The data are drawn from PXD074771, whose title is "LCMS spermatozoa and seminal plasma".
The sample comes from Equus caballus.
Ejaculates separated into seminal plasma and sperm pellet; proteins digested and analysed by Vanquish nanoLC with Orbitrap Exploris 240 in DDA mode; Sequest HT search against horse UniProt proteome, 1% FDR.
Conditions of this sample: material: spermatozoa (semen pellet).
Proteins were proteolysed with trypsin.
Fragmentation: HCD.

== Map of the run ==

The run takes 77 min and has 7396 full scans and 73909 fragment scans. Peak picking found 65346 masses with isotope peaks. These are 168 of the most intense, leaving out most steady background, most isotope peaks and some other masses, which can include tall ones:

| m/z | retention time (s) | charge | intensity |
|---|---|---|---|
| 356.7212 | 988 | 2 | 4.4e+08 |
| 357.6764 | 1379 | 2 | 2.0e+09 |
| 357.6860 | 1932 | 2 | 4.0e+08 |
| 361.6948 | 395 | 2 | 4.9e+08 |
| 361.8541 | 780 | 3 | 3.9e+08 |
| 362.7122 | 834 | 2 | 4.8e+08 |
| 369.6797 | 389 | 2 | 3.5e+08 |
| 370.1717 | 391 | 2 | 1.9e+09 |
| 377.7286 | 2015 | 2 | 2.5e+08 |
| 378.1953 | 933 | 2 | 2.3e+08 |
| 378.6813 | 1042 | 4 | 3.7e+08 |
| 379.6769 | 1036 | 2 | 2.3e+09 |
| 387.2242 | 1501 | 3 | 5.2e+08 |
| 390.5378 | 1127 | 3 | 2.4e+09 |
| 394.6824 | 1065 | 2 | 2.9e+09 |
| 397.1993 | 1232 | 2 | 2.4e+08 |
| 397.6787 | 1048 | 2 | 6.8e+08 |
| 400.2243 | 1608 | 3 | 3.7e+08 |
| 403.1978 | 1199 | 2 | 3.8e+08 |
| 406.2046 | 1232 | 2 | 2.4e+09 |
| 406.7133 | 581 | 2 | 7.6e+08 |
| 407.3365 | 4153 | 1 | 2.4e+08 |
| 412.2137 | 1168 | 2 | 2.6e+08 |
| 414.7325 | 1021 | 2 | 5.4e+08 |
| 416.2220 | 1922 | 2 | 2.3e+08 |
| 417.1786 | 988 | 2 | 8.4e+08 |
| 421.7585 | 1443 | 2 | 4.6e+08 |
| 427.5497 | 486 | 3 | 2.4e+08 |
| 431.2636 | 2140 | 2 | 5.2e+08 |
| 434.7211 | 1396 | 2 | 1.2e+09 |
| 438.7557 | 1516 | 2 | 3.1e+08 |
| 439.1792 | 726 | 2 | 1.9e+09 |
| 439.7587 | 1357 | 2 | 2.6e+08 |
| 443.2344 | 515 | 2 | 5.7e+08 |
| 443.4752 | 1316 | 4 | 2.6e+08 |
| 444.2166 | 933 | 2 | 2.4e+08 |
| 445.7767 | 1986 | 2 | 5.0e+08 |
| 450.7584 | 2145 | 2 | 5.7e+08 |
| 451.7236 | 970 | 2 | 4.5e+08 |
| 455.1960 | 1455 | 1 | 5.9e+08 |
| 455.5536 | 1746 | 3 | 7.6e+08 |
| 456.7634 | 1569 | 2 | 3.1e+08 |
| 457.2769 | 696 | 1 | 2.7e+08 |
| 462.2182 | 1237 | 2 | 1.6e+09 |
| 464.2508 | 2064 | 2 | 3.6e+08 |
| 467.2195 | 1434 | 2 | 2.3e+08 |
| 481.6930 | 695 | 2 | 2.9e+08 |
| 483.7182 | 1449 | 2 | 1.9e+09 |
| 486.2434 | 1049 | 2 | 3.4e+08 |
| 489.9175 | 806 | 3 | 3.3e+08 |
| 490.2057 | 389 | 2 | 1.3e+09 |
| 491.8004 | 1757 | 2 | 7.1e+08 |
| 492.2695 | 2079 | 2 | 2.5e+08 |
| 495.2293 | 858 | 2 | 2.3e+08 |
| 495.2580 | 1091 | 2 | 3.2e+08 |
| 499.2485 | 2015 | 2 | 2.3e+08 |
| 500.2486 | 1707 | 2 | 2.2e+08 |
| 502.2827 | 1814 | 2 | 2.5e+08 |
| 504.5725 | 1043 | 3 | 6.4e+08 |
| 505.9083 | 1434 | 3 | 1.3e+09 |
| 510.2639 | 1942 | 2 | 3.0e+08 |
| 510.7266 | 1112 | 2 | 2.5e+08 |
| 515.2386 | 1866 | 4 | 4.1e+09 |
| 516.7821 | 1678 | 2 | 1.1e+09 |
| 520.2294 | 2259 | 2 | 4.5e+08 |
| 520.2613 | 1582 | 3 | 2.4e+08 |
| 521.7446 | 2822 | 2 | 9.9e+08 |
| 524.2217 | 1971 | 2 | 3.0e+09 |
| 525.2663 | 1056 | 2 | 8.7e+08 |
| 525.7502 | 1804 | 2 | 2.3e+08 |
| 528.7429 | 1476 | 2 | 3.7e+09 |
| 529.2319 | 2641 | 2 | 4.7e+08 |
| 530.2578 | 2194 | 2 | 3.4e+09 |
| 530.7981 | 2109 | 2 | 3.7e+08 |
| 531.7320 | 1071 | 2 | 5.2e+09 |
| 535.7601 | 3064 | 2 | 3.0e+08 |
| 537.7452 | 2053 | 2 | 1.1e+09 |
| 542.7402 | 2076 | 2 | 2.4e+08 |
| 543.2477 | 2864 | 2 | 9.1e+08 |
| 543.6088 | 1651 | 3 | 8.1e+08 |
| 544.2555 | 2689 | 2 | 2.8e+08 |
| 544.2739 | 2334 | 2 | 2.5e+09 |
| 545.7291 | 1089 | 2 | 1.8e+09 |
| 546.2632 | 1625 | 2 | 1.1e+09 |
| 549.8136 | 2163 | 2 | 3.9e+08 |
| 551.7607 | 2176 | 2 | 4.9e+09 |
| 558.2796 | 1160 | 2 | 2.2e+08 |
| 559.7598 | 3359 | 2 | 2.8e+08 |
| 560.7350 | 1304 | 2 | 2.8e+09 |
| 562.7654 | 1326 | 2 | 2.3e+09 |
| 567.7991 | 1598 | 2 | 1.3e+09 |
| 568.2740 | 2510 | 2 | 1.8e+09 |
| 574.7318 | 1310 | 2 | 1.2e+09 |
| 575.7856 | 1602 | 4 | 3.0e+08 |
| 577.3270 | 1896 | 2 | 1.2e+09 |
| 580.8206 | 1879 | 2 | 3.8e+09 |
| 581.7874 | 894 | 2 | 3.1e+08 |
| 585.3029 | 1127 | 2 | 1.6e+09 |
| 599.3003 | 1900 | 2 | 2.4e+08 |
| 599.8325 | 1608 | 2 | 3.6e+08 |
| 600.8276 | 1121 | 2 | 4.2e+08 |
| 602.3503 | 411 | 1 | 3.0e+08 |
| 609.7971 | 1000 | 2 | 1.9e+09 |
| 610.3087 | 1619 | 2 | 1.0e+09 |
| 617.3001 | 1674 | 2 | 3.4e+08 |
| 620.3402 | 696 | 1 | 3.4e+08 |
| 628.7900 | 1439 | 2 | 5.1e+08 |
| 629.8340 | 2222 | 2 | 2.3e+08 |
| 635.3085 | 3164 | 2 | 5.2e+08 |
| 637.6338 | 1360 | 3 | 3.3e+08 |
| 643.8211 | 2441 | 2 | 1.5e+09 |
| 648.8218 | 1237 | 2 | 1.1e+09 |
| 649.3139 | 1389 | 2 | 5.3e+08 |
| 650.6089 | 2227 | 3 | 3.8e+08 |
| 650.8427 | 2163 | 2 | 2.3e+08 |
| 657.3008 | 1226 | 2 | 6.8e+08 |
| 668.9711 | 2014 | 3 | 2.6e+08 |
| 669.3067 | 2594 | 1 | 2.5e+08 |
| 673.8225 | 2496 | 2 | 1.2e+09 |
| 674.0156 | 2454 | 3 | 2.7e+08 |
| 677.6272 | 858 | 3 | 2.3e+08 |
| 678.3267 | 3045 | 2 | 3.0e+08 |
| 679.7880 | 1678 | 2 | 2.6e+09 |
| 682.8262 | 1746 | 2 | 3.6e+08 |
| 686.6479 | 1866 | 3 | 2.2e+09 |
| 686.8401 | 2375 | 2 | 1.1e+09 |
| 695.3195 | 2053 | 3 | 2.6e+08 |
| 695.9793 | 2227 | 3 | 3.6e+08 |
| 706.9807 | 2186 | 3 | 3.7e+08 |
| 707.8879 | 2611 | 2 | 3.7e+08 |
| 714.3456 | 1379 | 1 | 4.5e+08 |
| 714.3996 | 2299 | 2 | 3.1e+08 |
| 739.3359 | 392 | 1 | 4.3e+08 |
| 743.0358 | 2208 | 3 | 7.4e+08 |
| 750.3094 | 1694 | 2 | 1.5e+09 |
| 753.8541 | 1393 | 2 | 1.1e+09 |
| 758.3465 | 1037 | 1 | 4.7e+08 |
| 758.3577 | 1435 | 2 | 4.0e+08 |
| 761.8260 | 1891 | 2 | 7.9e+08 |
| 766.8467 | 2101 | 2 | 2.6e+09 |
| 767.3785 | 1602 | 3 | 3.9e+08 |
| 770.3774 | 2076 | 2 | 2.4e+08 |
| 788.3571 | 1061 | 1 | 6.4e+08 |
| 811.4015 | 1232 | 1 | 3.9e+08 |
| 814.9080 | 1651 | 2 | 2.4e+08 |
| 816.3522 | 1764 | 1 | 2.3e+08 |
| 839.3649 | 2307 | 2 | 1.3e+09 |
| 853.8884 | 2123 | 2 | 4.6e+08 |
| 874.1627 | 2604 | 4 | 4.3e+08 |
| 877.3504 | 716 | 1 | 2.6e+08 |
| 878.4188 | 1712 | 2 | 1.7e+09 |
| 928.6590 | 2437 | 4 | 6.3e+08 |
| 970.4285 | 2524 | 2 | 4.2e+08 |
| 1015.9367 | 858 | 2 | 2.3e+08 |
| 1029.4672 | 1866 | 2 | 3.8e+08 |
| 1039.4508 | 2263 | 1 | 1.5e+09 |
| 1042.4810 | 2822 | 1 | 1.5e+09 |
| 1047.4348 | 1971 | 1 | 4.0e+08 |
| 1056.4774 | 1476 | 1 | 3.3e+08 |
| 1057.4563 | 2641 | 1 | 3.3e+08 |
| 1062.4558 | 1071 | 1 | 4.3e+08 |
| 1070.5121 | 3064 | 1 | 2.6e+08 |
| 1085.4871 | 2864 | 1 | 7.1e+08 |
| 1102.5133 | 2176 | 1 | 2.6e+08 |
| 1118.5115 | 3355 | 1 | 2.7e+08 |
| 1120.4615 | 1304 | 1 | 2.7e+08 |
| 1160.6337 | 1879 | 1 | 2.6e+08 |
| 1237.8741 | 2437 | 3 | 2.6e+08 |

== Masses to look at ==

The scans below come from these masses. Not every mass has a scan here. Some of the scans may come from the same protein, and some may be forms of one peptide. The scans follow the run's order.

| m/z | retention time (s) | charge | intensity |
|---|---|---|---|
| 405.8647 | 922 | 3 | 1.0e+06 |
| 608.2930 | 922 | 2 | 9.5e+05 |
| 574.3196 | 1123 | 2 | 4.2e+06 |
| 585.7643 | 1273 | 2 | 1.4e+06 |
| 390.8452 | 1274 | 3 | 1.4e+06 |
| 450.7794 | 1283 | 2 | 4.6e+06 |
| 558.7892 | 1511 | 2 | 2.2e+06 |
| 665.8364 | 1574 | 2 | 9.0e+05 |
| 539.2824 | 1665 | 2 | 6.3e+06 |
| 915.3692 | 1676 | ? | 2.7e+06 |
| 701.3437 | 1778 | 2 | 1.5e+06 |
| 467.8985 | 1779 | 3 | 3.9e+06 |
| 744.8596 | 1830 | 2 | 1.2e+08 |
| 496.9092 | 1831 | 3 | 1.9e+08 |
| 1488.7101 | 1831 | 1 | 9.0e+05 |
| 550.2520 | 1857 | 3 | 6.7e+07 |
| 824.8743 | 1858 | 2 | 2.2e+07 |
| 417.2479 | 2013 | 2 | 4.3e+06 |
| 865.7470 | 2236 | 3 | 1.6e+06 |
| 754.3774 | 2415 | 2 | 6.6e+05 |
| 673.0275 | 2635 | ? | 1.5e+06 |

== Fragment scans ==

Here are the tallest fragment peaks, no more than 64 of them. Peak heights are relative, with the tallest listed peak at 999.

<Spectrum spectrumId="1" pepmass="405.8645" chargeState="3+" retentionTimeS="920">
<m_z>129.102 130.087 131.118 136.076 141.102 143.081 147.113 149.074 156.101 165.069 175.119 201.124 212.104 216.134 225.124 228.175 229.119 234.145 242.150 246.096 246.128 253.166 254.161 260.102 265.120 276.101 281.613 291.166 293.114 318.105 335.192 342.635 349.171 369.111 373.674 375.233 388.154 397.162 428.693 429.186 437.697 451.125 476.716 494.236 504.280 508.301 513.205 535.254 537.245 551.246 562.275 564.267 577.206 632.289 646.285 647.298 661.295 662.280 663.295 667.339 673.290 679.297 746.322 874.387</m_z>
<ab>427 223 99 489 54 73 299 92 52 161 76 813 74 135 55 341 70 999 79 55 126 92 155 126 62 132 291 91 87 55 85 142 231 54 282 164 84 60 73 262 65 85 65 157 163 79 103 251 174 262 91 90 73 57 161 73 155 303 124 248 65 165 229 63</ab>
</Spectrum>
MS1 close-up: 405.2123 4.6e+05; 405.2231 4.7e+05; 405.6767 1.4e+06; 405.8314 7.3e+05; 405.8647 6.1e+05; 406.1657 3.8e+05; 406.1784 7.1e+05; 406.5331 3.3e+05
First choice: DILQNC[Carbamidomethyl]HTSK (prob. 99%)
Interpreted peaks: 129.102 = y1-H2O, 130.087 = y1-NH3, 147.113 = y1, 201.124 = a2, 216.134 = y2-H2O, 229.119 = b2, 234.145 = y2, 335.192 = y3, 428.693 = y7-H2O++, 429.186 = y7-NH3++, 437.697 = y7++, 494.236 = y8++, 632.289 = y5, 746.322 = y6, 874.387 = y7

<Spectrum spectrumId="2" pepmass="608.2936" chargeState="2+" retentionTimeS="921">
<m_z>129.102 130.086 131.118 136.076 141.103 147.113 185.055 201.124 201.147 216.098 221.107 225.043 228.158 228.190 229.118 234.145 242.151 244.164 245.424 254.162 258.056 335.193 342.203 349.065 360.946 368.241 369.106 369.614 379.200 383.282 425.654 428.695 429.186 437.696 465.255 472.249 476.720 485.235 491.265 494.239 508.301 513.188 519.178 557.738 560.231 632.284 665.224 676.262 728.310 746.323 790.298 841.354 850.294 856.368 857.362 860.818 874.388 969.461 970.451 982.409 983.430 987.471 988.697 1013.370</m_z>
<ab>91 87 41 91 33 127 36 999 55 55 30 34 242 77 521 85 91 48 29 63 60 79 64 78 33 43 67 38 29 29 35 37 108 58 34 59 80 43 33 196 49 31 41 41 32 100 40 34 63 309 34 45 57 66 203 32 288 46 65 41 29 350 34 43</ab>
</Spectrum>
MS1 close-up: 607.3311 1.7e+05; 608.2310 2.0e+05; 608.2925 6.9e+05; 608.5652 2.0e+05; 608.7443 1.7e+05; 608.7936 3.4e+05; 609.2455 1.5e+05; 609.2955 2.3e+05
Same neutral mass as scan 1, in a different charge state and at about the same time. Recurring here: scan 1's y1, y2, y3, y5, y6, y7, y7++ and y8++.
First choice: DILQNC[Carbamidomethyl]HTSK (prob. 99%)
Interpreted peaks: 129.102 = y1-H2O, 130.086 = y1-NH3, 147.113 = y1, 201.124 = a2, 229.118 = b2, 234.145 = y2, 242.151 = internal LQ, 335.193 = y3, 342.203 = b3, 428.695 = y7-H2O++, 429.186 = y7-NH3++, 437.696 = y7++, 472.249 = y4, 485.235 = y8-H2O++, 494.239 = y8++, 513.188 = internal NC[Carbamidomethyl]HT, 632.284 = y5, 728.310 = y6-H2O, 746.323 = y6, 856.368 = y7-H2O, 857.362 = y7-NH3, 874.388 = y7, 969.461 = y8-H2O, 970.451 = y8-NH3, 987.471 = y8

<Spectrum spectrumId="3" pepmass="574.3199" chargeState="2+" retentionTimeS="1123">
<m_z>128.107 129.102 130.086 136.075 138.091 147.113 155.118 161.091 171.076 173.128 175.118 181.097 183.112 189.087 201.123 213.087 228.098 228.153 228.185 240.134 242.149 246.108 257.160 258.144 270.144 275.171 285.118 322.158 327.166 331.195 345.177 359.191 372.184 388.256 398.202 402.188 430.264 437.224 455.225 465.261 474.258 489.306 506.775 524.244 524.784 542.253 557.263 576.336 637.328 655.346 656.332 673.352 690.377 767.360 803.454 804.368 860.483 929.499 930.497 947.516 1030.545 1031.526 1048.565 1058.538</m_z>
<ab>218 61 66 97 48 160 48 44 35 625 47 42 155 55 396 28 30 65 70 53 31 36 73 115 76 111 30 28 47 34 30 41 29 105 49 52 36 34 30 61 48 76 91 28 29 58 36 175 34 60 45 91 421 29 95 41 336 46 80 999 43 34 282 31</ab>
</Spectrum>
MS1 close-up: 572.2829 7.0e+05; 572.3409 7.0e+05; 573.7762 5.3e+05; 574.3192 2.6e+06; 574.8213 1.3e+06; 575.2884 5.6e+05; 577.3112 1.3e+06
First choice: VTSGLNSTIQK (prob. 99%)
Interpreted peaks: 129.102 = y1-H2O, 130.086 = y1-NH3, 147.113 = y1, 161.091 = internal TS-CO, 171.076 = internal TS-H2O, 173.128 = a2, 183.112 = b2-H2O, 189.087 = internal TS, 201.123 = b2, 228.098 = internal TSG-H2O, 242.149 = internal IQ, 246.108 = internal TSG, 257.160 = y2-H2O, 258.144 = y2-NH3, 270.144 = b3-H2O, 275.171 = y2, 327.166 = b4-H2O, 345.177 = b4, 359.191 = internal TSGL, 388.256 = y3, 465.261 = y9-H2O++, 474.258 = y9++, 489.306 = y4, 524.784 = y10++, 576.336 = y5, 673.352 = y6-NH3, 690.377 = y6, 803.454 = y7, 860.483 = y8, 929.499 = y9-H2O, 930.497 = y9-NH3, 947.516 = y9, 1030.545 = y10-H2O, 1031.526 = y10-NH3, 1048.565 = y10

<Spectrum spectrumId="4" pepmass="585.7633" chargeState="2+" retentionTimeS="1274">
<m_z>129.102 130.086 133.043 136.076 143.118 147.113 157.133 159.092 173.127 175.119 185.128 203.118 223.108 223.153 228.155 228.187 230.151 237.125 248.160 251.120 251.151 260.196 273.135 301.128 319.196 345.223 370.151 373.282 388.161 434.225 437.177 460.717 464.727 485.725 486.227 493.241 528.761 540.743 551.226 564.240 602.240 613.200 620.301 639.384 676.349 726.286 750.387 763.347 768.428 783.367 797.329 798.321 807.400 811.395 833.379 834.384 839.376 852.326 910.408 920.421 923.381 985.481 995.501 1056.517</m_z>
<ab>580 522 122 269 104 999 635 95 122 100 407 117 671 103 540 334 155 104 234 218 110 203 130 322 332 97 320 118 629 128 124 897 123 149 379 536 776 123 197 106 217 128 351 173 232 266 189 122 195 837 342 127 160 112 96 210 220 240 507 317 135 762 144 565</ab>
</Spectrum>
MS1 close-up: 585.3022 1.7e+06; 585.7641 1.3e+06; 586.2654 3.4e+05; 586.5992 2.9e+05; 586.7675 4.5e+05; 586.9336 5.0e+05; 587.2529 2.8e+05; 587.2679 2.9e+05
First choice: SYHYWDATK (prob. 99%)
Interpreted peaks: 129.102 = y1-H2O, 130.086 = y1-NH3, 136.076 = immonium Y, 147.113 = y1, 159.092 = immonium W, 223.108 = a2, 230.151 = y2-H2O, 248.160 = y2, 319.196 = y3, 370.151 = b3-H2O, 388.161 = b3, 434.225 = y4, 460.717 = y7++, 551.226 = b4, 602.240 = internal HYWD, 620.301 = y5, 783.367 = y6, 852.326 = b6, 920.421 = y7
Probably mixed in: IAGC[Carbamidomethyl]EHELLK [z=2] - 185.128 = b2, 260.196 = y2, 373.282 = y3, 639.384 = y5, 768.428 = y6, 797.329 = b7, 910.408 = b8, 985.481 = y8, 1056.517 = y9

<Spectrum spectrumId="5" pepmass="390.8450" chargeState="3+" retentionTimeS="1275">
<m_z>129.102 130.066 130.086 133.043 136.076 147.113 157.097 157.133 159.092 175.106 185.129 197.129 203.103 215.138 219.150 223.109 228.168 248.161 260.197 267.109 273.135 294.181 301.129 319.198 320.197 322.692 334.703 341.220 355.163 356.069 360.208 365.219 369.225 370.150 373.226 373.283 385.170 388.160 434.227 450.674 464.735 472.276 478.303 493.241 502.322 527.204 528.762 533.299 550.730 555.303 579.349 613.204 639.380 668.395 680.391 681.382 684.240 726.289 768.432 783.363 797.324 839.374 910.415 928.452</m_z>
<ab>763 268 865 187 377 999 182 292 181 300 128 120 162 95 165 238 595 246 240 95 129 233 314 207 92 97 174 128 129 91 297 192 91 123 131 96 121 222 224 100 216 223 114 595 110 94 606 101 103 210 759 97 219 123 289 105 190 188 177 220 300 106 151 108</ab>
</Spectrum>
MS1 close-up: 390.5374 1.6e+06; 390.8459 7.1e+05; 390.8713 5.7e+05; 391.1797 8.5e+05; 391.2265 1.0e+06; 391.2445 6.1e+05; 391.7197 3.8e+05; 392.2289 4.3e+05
Same neutral mass as scan 4, in a different charge state and at about the same time. The peaks in common include scan 4's b3, y1, y2, y3, y4 and y6.
First choice: SYHYWDATK (prob. 99%)
Interpreted peaks: 129.102 = y1-H2O, 130.086 = y1-NH3, 136.076 = immonium Y, 147.113 = y1, 159.092 = immonium W, 223.109 = a2, 248.161 = y2, 267.109 = b4-H2O++, 319.198 = y3, 370.150 = b3-H2O, 385.170 = precursor-NH3+++, 388.160 = b3, 434.227 = y4, 783.363 = y6
Probably mixed in: IAGC[Carbamidomethyl]EHELLK [z=3] - 185.129 = b2, 260.197 = y2, 373.283 = y3, 502.322 = y4, 639.380 = y5, 797.324 = b7, 910.415 = b8, 928.452 = y7

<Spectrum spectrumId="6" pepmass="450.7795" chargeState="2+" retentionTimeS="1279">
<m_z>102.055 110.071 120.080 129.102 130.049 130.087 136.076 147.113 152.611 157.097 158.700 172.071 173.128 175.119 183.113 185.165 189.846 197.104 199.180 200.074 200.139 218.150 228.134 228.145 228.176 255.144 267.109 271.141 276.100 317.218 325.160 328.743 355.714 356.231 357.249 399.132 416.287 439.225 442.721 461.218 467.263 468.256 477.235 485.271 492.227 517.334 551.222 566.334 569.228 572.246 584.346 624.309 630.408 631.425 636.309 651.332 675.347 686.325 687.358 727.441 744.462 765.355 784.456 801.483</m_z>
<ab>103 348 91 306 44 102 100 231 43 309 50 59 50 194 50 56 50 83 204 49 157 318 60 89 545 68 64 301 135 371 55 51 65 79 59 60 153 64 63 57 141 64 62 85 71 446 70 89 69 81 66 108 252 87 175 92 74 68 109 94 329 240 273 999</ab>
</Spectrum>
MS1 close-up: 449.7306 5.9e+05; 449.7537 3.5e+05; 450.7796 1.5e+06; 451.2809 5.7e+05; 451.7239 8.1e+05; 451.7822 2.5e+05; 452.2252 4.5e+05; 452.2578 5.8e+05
First choice: VGNLTVVAK (prob. 99%)
Interpreted peaks: 129.102 = a2, 130.087 = y1-NH3, 147.113 = y1, 157.097 = b2, 172.071 = internal GN, 200.139 = y2-H2O, 218.150 = y2, 228.134 = internal NL, 271.141 = b3, 317.218 = y3, 416.287 = y4, 467.263 = b5-H2O, 485.271 = b5, 517.334 = y5, 566.334 = b6-H2O, 584.346 = b6, 727.441 = y7-NH3, 744.462 = y7, 784.456 = y8-NH3, 801.483 = y8

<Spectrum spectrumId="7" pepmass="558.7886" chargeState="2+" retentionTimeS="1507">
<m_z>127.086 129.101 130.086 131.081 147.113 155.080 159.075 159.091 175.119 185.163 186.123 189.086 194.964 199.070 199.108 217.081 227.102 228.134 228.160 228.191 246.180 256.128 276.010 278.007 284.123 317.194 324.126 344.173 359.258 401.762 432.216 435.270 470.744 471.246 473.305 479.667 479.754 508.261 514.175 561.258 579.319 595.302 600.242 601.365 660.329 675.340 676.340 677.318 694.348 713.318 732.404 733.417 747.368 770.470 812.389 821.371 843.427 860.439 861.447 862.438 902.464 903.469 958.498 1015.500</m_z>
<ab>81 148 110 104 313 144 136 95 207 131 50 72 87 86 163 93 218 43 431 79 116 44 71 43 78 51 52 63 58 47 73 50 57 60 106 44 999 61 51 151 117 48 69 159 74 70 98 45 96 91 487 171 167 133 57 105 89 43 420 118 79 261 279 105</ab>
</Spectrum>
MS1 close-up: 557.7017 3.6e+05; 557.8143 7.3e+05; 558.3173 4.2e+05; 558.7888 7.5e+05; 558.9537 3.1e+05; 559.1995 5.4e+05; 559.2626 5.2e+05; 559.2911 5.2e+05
First choice: TGPEMQNIVK (prob. 99%)
Interpreted peaks: 127.086 = internal GP-CO, 129.101 = y1-H2O, 130.086 = y1-NH3, 131.081 = a2, 147.113 = y1, 155.080 = internal GP, 159.075 = b2, 199.108 = internal PE-CO, 227.102 = internal PE, 228.134 = a3, 246.180 = y2, 256.128 = b3, 284.123 = internal GPE, 359.258 = y3, 470.744 = y8-H2O++, 471.246 = y8-NH3++, 473.305 = y4, 479.754 = y8++, 508.261 = y9++, 600.242 = internal PEMQN, 601.365 = y5, 732.404 = y6, 843.427 = y7-H2O, 861.447 = y7, 958.498 = y8

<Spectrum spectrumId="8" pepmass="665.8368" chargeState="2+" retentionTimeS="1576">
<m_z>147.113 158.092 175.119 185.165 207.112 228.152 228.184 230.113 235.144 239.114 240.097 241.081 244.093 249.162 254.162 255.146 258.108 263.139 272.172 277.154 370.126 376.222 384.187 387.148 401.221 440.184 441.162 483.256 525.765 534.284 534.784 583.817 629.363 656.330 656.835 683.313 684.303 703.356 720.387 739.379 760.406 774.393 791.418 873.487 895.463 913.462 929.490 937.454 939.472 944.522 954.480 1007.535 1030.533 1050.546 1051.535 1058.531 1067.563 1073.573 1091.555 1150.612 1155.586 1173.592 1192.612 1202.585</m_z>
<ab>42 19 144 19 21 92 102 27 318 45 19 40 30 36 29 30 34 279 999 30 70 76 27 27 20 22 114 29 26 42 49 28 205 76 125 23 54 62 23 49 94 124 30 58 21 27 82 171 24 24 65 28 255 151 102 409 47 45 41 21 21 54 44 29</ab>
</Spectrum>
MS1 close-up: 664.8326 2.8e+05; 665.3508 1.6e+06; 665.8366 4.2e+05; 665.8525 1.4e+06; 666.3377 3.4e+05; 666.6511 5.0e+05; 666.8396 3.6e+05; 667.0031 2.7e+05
First choice: QEEALMPSQAVK (prob. 99%)
Interpreted peaks: 147.113 = y1, 230.113 = a2, 240.097 = b2-H2O, 241.081 = b2-NH3, 258.108 = b2, 370.126 = b3-NH3, 387.148 = b3, 440.184 = b4-H2O, 441.162 = b4-NH3, 629.363 = y6, 656.835 = precursor-H2O++, 684.303 = b6-H2O, 760.406 = y7, 873.487 = y8, 944.522 = y9, 1073.573 = y10
Probably mixed in: YVIYAYREPR [z=2] - 175.119 = y1, 263.139 = b2, 272.172 = y2, 376.222 = b3, 791.418 = y6, 929.490 = b7, 954.480 = y7, 1058.531 = b8, 1067.563 = y8, 1155.586 = b9

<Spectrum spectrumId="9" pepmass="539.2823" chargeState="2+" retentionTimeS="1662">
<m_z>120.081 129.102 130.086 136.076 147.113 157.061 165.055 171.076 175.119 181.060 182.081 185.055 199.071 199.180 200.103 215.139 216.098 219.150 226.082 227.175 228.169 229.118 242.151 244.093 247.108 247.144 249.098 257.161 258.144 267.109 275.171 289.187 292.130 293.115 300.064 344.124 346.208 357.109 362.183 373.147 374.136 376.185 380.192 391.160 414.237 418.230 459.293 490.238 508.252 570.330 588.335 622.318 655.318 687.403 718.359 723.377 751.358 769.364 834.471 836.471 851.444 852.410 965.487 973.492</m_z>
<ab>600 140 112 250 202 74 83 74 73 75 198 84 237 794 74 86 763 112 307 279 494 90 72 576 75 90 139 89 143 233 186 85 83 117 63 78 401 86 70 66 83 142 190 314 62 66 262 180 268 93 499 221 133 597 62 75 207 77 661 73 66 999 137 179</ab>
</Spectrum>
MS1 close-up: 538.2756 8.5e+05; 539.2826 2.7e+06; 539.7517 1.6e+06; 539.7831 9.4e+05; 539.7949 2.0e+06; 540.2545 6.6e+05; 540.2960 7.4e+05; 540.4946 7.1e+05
First choice: NEFVEIAQK (prob. 99%)
Interpreted peaks: 120.081 = immonium F, 129.102 = y1-H2O, 130.086 = y1-NH3, 147.113 = y1, 200.103 = internal AQ, 216.098 = a2, 219.150 = internal FV-CO, 226.082 = b2-H2O, 229.118 = internal VE, 244.093 = b2, 247.144 = internal FV, 257.161 = y2-H2O, 258.144 = y2-NH3, 275.171 = y2, 346.208 = y3, 373.147 = b3-H2O, 374.136 = b3-NH3, 376.185 = internal EFV, 391.160 = b3, 459.293 = y4, 570.330 = y5-H2O, 588.335 = y5, 687.403 = y6, 834.471 = y7
Probably mixed in: IITEGFEAAK [z=2] - 227.175 = b2, 289.187 = y3, 418.230 = y4, 622.318 = y6, 751.358 = y7, 852.410 = y8, 965.487 = y9

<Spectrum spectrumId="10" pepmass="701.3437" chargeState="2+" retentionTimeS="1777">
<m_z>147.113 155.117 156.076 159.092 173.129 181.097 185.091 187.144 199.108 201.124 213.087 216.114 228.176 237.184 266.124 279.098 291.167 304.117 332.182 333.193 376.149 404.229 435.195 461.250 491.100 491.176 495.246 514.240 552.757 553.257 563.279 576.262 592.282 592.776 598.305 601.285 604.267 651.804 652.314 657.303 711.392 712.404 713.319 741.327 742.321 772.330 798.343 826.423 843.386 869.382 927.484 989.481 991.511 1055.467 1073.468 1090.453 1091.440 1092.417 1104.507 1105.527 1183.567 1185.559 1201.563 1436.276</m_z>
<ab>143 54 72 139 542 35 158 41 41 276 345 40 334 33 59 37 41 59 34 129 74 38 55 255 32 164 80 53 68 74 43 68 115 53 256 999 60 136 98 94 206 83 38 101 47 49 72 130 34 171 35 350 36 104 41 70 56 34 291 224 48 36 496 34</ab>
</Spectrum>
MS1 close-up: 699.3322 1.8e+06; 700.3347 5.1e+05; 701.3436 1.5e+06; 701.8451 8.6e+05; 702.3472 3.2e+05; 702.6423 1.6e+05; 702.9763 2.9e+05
First choice: VTPDYDLHGAWK (prob. 99%)
Interpreted peaks: 147.113 = y1, 159.092 = immonium W, 173.129 = a2, 181.097 = internal TP-H2O, 185.091 = internal PD-CO, 199.108 = internal TP, 201.124 = b2, 213.087 = internal PD, 266.124 = internal HGA, 279.098 = internal DY, 333.193 = y2, 376.149 = internal PDY, 404.229 = y3, 461.250 = y4, 491.176 = internal PDYD, 495.246 = y8++, 552.757 = y9++, 553.257 = y9++ M+1, 576.262 = b5, 592.282 = y10-H2O++, 592.776 = y10-NH3++, 598.305 = y5, 601.285 = y10++, 651.804 = y11++, 711.392 = y6, 826.423 = y7, 989.481 = y8, 1104.507 = y9, 1183.567 = y10-H2O, 1201.563 = y10

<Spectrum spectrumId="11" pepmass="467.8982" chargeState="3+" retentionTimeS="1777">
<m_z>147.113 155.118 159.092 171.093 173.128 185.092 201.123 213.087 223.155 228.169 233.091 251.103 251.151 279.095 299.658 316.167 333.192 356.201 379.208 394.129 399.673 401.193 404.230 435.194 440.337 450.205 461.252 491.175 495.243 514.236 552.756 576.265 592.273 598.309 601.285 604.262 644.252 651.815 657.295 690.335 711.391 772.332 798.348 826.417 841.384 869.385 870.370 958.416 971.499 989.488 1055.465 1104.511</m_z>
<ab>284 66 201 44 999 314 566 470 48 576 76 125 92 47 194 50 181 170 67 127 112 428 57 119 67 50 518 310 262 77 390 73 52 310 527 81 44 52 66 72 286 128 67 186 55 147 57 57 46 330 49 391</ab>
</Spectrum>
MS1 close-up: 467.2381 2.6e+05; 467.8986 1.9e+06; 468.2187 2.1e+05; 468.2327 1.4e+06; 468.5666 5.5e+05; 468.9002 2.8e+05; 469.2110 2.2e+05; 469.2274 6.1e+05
Same neutral mass as scan 10, in a different charge state and at about the same time. Shared peaks include scan 10's y6, y7, y8, y8++, y9, y9++, y10++ and y11++.
First choice: VTPDYDLHGAWK (prob. 99%)
Interpreted peaks: 147.113 = y1, 159.092 = immonium W, 173.128 = a2, 185.092 = internal PD-CO, 201.123 = b2, 213.087 = internal PD, 223.155 = internal LH-CO, 251.103 = internal DY-CO, 251.151 = internal LH, 279.095 = internal DY, 299.658 = y5++, 316.167 = y2-NH3, 333.192 = y2, 356.201 = y6++, 379.208 = internal LHGA, 401.193 = y10+++, 404.230 = y3, 461.252 = y4, 491.175 = internal PDYD, 495.243 = y8++, 552.756 = y9++, 576.265 = b5, 592.273 = y10-H2O++, 598.309 = y5, 601.285 = y10++, 604.262 = internal PDYDL, 651.815 = y11++, 711.391 = y6, 826.417 = y7, 989.488 = y8, 1104.511 = y9

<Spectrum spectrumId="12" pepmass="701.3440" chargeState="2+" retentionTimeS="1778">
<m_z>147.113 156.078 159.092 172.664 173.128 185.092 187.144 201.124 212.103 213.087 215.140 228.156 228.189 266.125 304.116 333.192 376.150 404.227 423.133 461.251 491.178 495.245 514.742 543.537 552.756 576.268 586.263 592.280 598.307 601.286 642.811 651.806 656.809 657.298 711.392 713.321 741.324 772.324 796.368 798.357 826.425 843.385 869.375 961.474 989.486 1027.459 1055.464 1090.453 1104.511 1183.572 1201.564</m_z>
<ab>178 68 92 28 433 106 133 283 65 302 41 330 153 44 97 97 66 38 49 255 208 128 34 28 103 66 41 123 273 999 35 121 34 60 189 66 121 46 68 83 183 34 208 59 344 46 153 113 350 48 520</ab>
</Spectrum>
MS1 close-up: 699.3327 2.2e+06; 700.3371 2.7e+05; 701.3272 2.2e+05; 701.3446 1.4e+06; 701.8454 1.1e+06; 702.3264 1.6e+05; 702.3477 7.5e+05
The same precursor as scan 10 and at about the same time. Shared peaks include that scan's y7, y8, y8++, y9, y9++, y10, y10++ and y11++.
First choice: VTPDYDLHGAWK (prob. 99%)
Interpreted peaks: 147.113 = y1, 159.092 = immonium W, 173.128 = a2, 185.092 = internal PD-CO, 201.124 = b2, 213.087 = internal PD, 266.125 = internal HGA, 333.192 = y2, 376.150 = internal PDY, 404.227 = y3, 461.251 = y4, 491.178 = internal PDYD, 495.245 = y8++, 552.756 = y9++, 576.268 = b5, 592.280 = y10-H2O++, 598.307 = y5, 601.286 = y10++, 642.811 = y11-H2O++, 651.806 = y11++, 711.392 = y6, 741.324 = internal PDYDLH, 826.425 = y7, 989.486 = y8, 1104.511 = y9, 1201.564 = y10

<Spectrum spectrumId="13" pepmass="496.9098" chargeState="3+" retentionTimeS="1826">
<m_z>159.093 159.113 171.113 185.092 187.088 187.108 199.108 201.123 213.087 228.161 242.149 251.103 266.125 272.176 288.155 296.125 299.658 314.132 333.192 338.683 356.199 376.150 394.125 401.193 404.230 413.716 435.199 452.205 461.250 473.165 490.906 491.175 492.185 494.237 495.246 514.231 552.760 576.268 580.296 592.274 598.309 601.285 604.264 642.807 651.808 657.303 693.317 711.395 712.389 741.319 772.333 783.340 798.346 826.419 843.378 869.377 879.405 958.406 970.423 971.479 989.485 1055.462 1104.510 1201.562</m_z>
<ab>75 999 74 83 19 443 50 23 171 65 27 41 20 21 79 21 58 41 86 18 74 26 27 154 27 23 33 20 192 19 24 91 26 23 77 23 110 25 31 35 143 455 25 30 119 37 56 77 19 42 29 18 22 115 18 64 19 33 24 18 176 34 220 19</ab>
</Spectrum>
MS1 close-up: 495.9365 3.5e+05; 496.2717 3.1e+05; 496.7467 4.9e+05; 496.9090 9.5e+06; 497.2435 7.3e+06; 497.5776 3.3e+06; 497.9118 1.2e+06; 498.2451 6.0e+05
Against scan 12, the neutral mass is about 87.03 Da heavier. The peaks in common include that scan's y7, y8, y8++, y9, y9++, y10, y10++ and y11++. Moved by the same mass: scan 12's b2 to 288.155 (b3 here).
First choice: SVTPDYDLHGAWK (prob. 99%)
Interpreted peaks: 159.093 = immonium W, 159.113 = a2, 171.113 = internal TP-CO, 185.092 = internal PD-CO, 187.108 = b2, 199.108 = internal TP, 201.123 = internal VT, 213.087 = internal PD, 266.125 = internal HGA, 288.155 = b3, 296.125 = internal TPD-H2O, 299.658 = y5++, 314.132 = internal TPD, 333.192 = y2, 356.199 = y6++, 376.150 = internal PDY, 394.125 = internal DYD, 401.193 = y10+++, 404.230 = y3, 413.716 = y7++, 452.205 = internal HGAW, 461.250 = y4, 490.906 = precursor-H2O+++, 491.175 = internal PDYD, 495.246 = y8++, 552.760 = y9++, 592.274 = y10-H2O++, 598.309 = y5, 601.285 = y10++, 604.264 = internal PDYDL, 642.807 = y11-H2O++, 651.808 = y11++, 711.395 = y6, 741.319 = internal PDYDLH, 826.419 = y7, 971.479 = y8-H2O, 989.485 = y8, 1104.510 = y9, 1201.562 = y10

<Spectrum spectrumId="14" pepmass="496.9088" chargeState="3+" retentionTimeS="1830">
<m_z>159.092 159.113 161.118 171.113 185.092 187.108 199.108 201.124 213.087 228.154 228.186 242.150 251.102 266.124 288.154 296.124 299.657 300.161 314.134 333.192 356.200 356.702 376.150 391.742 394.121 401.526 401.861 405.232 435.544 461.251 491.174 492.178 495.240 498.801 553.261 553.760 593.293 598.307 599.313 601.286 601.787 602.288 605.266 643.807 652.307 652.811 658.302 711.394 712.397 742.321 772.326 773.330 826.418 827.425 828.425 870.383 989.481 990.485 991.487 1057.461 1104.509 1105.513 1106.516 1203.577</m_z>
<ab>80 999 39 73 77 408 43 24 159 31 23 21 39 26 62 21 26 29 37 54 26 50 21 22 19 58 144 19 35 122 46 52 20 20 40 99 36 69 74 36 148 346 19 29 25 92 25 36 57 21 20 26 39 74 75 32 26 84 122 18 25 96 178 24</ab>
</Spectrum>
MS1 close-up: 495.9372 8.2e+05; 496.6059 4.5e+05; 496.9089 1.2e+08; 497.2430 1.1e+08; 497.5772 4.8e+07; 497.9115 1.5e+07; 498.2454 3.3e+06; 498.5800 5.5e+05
The same precursor as scan 13 and at about the same time. Shared peaks include that scan's y5++, y6, y6++, y7, y8, y8++, y9 and y10++.
First choice: SVTPDYDLHGAWK (prob. 99%)
Interpreted peaks: 159.092 = immonium W, 159.113 = a2, 171.113 = internal TP-CO, 185.092 = internal PD-CO, 187.108 = b2, 199.108 = internal TP, 201.124 = internal VT, 213.087 = internal PD, 266.124 = internal HGA, 288.154 = b3, 296.124 = internal TPD-H2O, 299.657 = y5++, 314.134 = internal TPD, 333.192 = y2, 356.200 = y6++, 376.150 = internal PDY, 394.121 = internal DYD, 461.251 = y4, 491.174 = internal PDYD, 495.240 = y8++, 598.307 = y5, 601.286 = y10++, 711.394 = y6, 826.418 = y7, 989.481 = y8, 1104.509 = y9

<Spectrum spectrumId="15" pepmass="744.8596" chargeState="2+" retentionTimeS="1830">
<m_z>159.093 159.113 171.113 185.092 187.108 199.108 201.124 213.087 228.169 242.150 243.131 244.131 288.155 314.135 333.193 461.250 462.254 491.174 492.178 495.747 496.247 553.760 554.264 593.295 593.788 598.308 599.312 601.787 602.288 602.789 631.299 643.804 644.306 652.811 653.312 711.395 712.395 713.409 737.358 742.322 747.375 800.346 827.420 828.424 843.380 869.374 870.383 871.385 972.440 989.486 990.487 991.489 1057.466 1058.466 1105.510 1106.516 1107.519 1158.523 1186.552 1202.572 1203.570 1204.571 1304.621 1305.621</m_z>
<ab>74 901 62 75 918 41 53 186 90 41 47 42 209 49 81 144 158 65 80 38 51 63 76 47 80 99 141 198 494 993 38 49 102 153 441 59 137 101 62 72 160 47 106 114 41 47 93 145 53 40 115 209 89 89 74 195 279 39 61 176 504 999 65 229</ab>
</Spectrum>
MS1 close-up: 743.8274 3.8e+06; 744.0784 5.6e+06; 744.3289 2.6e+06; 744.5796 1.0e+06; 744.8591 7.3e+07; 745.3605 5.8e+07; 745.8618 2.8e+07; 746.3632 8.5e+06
The same neutral mass as scan 14, at another charge and at about the same time. Recurring here: that scan's b2, b3, y2, y4, y5, y6 and y8.
First choice: SVTPDYDLHGAWK (prob. 99%)
Interpreted peaks: 159.093 = immonium W, 159.113 = a2, 187.108 = b2, 288.155 = b3, 314.135 = internal TPD, 333.193 = y2, 461.250 = y4, 491.174 = internal PDYD, 598.308 = y5, 711.395 = y6, 989.486 = y8

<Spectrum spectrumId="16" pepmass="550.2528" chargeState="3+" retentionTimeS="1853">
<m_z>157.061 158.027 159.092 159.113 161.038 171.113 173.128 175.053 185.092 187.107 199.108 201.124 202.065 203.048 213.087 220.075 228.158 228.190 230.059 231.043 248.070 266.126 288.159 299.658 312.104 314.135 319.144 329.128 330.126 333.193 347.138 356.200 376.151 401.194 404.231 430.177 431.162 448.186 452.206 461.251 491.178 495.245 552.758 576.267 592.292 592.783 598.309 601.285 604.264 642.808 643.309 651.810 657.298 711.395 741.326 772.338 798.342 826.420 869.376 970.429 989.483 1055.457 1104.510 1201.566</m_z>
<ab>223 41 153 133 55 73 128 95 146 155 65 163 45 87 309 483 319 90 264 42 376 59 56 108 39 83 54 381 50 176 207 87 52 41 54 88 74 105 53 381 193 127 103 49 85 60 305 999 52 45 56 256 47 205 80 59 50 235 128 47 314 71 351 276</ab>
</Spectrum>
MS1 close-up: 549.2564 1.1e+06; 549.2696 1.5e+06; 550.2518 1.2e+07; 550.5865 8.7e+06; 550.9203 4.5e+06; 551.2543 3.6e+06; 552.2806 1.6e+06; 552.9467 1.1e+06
Relative to scan 13, the neutral mass is about 160.03 Da heavier. The peaks in common include that scan's y7, y8, y8++, y9, y9++, y10, y10++ and y11++. Moved by the same mass: scan 13's b2 to 347.138 (b3 here), b3 to 448.186 (b4 here).
First choice: C[Carbamidomethyl]SVTPDYDLHGAWK (prob. 99%)
Interpreted peaks: 159.092 = immonium W, 159.113 = internal SV-CO, 171.113 = internal TP-CO, 173.128 = internal VT-CO, 185.092 = internal PD-CO, 187.107 = internal SV, 199.108 = internal TP, 201.124 = internal VT, 213.087 = internal PD, 220.075 = a2, 230.059 = b2-H2O, 248.070 = b2, 266.126 = internal HGA, 299.658 = y5++, 314.135 = internal TPD, 319.144 = a3, 329.128 = b3-H2O, 333.193 = y2, 347.138 = b3, 356.200 = y6++, 376.151 = internal PDY, 404.231 = y3, 430.177 = b4-H2O, 448.186 = b4, 452.206 = internal HGAW, 461.251 = y4, 491.178 = internal PDYD, 495.245 = y8++, 552.758 = y9++, 598.309 = y5, 601.285 = y10++, 604.264 = internal PDYDL, 642.808 = y11-H2O++, 643.309 = y11-H2O++ M+1, 651.810 = y11++, 711.395 = y6, 826.420 = y7, 989.483 = y8, 1104.510 = y9, 1201.566 = y10

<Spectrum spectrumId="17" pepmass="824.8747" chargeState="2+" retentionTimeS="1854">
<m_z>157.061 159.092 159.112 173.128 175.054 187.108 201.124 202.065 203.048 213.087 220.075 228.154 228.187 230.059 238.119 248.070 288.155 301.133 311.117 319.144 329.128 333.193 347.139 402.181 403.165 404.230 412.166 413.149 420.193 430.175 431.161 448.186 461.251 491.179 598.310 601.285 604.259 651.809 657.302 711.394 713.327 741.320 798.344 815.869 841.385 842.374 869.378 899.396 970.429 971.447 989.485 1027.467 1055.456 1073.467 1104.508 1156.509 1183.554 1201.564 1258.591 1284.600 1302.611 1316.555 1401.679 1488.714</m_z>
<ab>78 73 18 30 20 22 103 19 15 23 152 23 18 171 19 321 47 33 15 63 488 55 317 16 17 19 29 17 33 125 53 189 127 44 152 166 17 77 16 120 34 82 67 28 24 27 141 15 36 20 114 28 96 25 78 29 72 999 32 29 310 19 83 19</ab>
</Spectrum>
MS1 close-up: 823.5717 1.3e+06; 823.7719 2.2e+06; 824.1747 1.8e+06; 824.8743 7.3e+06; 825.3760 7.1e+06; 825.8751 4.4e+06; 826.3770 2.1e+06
Same neutral mass as scan 16, at another charge and at about the same time. Shared peaks include that scan's y4, y5, y6, y8, y9, y10, y10++ and y11++.
First choice: C[Carbamidomethyl]SVTPDYDLHGAWK (prob. 99%)
Interpreted peaks: 159.092 = immonium W, 159.112 = internal SV-CO, 173.128 = internal VT-CO, 187.108 = internal SV, 201.124 = internal VT, 213.087 = internal PD, 220.075 = a2, 230.059 = b2-H2O, 248.070 = b2, 288.155 = internal SVT, 319.144 = a3, 329.128 = b3-H2O, 333.193 = y2, 347.139 = b3, 404.230 = y3, 420.193 = a4, 430.175 = b4-H2O, 448.186 = b4, 461.251 = y4, 491.179 = internal PDYD, 598.310 = y5, 601.285 = y10++, 604.259 = internal PDYDL, 651.809 = y11++, 711.394 = y6, 741.320 = internal PDYDLH, 815.869 = precursor-H2O++, 989.485 = y8, 1104.508 = y9, 1183.554 = y10-H2O, 1201.564 = y10, 1284.600 = y11-H2O, 1302.611 = y11, 1316.555 = b12, 1401.679 = y12, 1488.714 = y13

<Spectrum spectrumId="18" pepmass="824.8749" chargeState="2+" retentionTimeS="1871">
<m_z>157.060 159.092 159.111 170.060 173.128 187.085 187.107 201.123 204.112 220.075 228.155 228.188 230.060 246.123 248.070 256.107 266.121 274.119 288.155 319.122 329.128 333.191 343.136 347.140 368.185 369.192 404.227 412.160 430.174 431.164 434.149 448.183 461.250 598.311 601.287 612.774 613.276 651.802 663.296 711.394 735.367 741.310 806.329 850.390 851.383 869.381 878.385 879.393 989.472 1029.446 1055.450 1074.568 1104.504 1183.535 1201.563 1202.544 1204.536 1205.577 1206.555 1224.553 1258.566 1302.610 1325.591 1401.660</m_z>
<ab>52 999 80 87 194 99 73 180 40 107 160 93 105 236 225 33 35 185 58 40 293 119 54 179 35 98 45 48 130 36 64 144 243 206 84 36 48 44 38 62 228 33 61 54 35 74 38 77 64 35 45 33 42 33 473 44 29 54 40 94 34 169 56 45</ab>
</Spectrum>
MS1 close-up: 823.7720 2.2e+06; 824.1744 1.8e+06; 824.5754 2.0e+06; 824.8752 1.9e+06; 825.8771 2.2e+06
The same precursor as scan 17 and at about the same time. The peaks in common include scan 17's y6, y8, y9, y10, y10++, y11, y11++ and y12.
First choice: C[Carbamidomethyl]SVTPDYDLHGAWK (prob. 99%)
Interpreted peaks: 159.092 = immonium W, 159.111 = internal SV-CO, 173.128 = internal VT-CO, 187.107 = internal SV, 201.123 = internal VT, 220.075 = a2, 230.060 = b2-H2O, 248.070 = b2, 288.155 = internal SVT, 329.128 = b3-H2O, 333.191 = y2, 347.140 = b3, 404.227 = y3, 430.174 = b4-H2O, 448.183 = b4, 461.250 = y4, 598.311 = y5, 601.287 = y10++, 651.802 = y11++, 711.394 = y6, 989.472 = y8, 1104.504 = y9, 1183.535 = y10-H2O, 1201.563 = y10, 1302.610 = y11, 1401.660 = y12

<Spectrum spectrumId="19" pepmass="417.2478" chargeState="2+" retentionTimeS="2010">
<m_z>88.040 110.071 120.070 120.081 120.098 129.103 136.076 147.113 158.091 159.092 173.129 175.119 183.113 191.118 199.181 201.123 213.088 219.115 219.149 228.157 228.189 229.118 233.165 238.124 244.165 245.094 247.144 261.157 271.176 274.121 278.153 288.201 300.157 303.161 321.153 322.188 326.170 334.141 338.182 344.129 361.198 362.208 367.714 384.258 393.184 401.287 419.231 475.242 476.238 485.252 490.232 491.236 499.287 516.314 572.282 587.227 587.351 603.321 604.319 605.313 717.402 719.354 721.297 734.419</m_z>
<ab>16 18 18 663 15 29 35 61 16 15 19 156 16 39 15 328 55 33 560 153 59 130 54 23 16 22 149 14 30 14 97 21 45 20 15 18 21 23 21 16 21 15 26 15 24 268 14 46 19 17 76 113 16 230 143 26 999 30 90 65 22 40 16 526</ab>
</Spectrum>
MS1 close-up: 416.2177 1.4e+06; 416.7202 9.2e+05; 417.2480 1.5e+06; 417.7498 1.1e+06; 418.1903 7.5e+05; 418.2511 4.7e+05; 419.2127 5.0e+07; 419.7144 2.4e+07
First choice: VFADLIR (prob. 99%)
Interpreted peaks: 88.040 = immonium D, 120.081 = immonium F, 158.091 = y1-NH3, 175.119 = y1, 191.118 = internal FA-CO, 201.123 = internal DL-CO, 219.115 = internal FA, 219.149 = a2, 229.118 = internal DL, 247.144 = b2, 271.176 = y2-NH3, 288.201 = y2, 300.157 = internal ADL, 334.141 = internal FAD, 367.714 = y6++, 384.258 = y3-NH3, 401.287 = y3, 499.287 = y4-NH3, 516.314 = y4, 587.351 = y5, 734.419 = y6

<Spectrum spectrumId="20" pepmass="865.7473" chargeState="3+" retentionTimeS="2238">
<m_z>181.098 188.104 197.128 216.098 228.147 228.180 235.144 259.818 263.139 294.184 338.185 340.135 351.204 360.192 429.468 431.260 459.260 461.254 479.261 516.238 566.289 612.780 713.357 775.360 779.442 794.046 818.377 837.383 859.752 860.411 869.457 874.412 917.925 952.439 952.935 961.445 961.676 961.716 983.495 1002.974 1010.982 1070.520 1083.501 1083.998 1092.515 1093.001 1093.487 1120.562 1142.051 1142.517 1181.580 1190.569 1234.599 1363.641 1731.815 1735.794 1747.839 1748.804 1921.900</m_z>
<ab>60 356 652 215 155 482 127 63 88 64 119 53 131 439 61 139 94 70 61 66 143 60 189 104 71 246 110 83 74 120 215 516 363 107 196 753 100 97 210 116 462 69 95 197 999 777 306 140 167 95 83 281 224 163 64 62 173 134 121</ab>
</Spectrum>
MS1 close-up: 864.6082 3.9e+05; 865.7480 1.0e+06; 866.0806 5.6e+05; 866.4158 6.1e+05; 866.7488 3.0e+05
First choice: NTPVYVSSPTWENHNGVFSGAGFK (prob. 99%)
Interpreted peaks: 188.104 = a2, 197.128 = internal PV, 216.098 = b2, 235.144 = internal VY-CO, 263.139 = internal VY, 294.184 = y2, 351.204 = y3, 360.192 = internal PVY, 459.260 = internal PVYV, 479.261 = y5, 566.289 = y6, 713.357 = y7, 775.360 = y14++, 794.046 = y22+++, 859.752 = precursor-H2O+++, 869.457 = y9, 874.412 = y16++, 917.925 = y17++, 952.439 = y18-H2O++, 952.935 = y18-NH3++, 961.445 = y18++, 983.495 = y10, 1010.982 = y19++, 1083.501 = y20-H2O++, 1083.998 = y20-NH3++, 1092.515 = y20++, 1120.562 = y11, 1142.051 = y21++, 1142.517 = b22-H2O++, 1181.580 = y22-H2O++, 1190.569 = y22++, 1234.599 = y12, 1363.641 = y13, 1747.839 = y16, 1921.900 = y18

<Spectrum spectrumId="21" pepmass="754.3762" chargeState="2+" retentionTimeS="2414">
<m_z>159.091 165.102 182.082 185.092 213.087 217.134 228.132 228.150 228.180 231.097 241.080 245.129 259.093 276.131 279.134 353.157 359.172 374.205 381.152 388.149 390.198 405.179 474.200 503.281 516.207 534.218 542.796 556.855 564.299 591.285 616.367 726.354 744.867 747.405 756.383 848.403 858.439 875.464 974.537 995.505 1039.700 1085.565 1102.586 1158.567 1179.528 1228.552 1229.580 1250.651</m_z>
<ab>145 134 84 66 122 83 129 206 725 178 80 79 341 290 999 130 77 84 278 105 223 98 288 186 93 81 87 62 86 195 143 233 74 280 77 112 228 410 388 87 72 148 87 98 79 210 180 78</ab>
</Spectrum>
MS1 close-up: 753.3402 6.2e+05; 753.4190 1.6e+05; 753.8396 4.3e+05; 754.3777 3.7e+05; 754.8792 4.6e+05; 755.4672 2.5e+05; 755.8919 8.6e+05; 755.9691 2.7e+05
First choice: EEFQVQMLLNEK (prob. 99%)
Interpreted peaks: 231.097 = a2, 241.080 = b2-H2O, 259.093 = b2, 359.172 = internal VQM, 374.205 = y6++, 388.149 = b3-H2O, 390.198 = y3, 405.179 = internal EFQ, 503.281 = y4, 516.207 = b4-H2O, 534.218 = b4, 542.796 = y9-H2O++, 616.367 = y5, 747.405 = y6, 858.439 = y7-NH3, 875.464 = y7, 974.537 = y8, 1085.565 = y9-NH3, 1102.586 = y9

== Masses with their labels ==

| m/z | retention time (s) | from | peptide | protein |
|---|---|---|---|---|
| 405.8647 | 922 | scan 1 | DILQNC[Carbamidomethyl]HTSK | MINPP1 |
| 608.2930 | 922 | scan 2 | DILQNC[Carbamidomethyl]HTSK | MINPP1 |
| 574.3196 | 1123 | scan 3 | VTSGLNSTIQK | PPP1CC |
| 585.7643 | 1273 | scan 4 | SYHYWDATK | GOT1 |
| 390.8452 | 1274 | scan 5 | SYHYWDATK | GOT1 |
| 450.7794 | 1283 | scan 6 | VGNLTVVAK | GOT1 |
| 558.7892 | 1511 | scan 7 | TGPEMQNIVK | MINPP1 |
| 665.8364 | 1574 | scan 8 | QEEALMPSQAVK | EHD1 |
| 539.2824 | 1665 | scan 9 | NEFVEIAQK | Lipocalin/cytosolic fatty-acid binding domain-containing protein (A0A3Q2HUS7) |
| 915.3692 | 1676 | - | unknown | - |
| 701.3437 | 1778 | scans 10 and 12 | VTPDYDLHGAWK | Fibronectin type-II domain-containing protein (A0A3Q2HNU3) |
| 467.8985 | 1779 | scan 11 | VTPDYDLHGAWK | Fibronectin type-II domain-containing protein (A0A3Q2HNU3) |
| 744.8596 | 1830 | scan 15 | SVTPDYDLHGAWK | Fibronectin type-II domain-containing protein (A0A3Q2HNU3) |
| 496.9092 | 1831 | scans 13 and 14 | SVTPDYDLHGAWK | Fibronectin type-II domain-containing protein (A0A3Q2HNU3) |
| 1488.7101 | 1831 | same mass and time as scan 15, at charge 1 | SVTPDYDLHGAWK | Fibronectin type-II domain-containing protein (A0A3Q2HNU3) |
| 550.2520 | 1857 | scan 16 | C[Carbamidomethyl]SVTPDYDLHGAWK | Fibronectin type-II domain-containing protein (A0A3Q2HNU3) |
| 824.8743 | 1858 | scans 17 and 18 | C[Carbamidomethyl]SVTPDYDLHGAWK | Fibronectin type-II domain-containing protein (A0A3Q2HNU3) |
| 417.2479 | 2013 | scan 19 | VFADLIR | Lipocalin/cytosolic fatty-acid binding domain-containing protein (A0A3Q2HUS7) |
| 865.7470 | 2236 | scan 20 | NTPVYVSSPTWENHNGVFSGAGFK | GOT1 |
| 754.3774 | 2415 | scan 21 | EEFQVQMLLNEK | MINPP1 |
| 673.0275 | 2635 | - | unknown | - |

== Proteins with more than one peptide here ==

- Scans 1, 2, 7 and 21: 3 peptides of Multiple inositol polyphosphate phosphatase 1 (MINPP1, A0A9L0TIY7). These scans cover residues 255-264, 431-442 and 465-474 of its 559 residues.
- Scans 4, 5, 6 and 20: 3 peptides of Aspartate aminotransferase, cytoplasmic (GOT1, P08906). These scans cover residues 131-154, 158-166 and 268-276 of its 413 residues.
- Scans 9 and 19: 2 peptides of Lipocalin/cytosolic fatty-acid binding domain-containing protein (LOC100056127, A0A3Q2HUS7). These scans cover residues 81-87 and 174-182 of its 202 residues.
- Scans 10, 11, 12, 13, 14, 15, 16, 17 and 18: 3 peptides of Fibronectin type-II domain-containing protein (LOC100070087, A0A3Q2HNU3). These scans cover residues 115-128 of its 131 residues.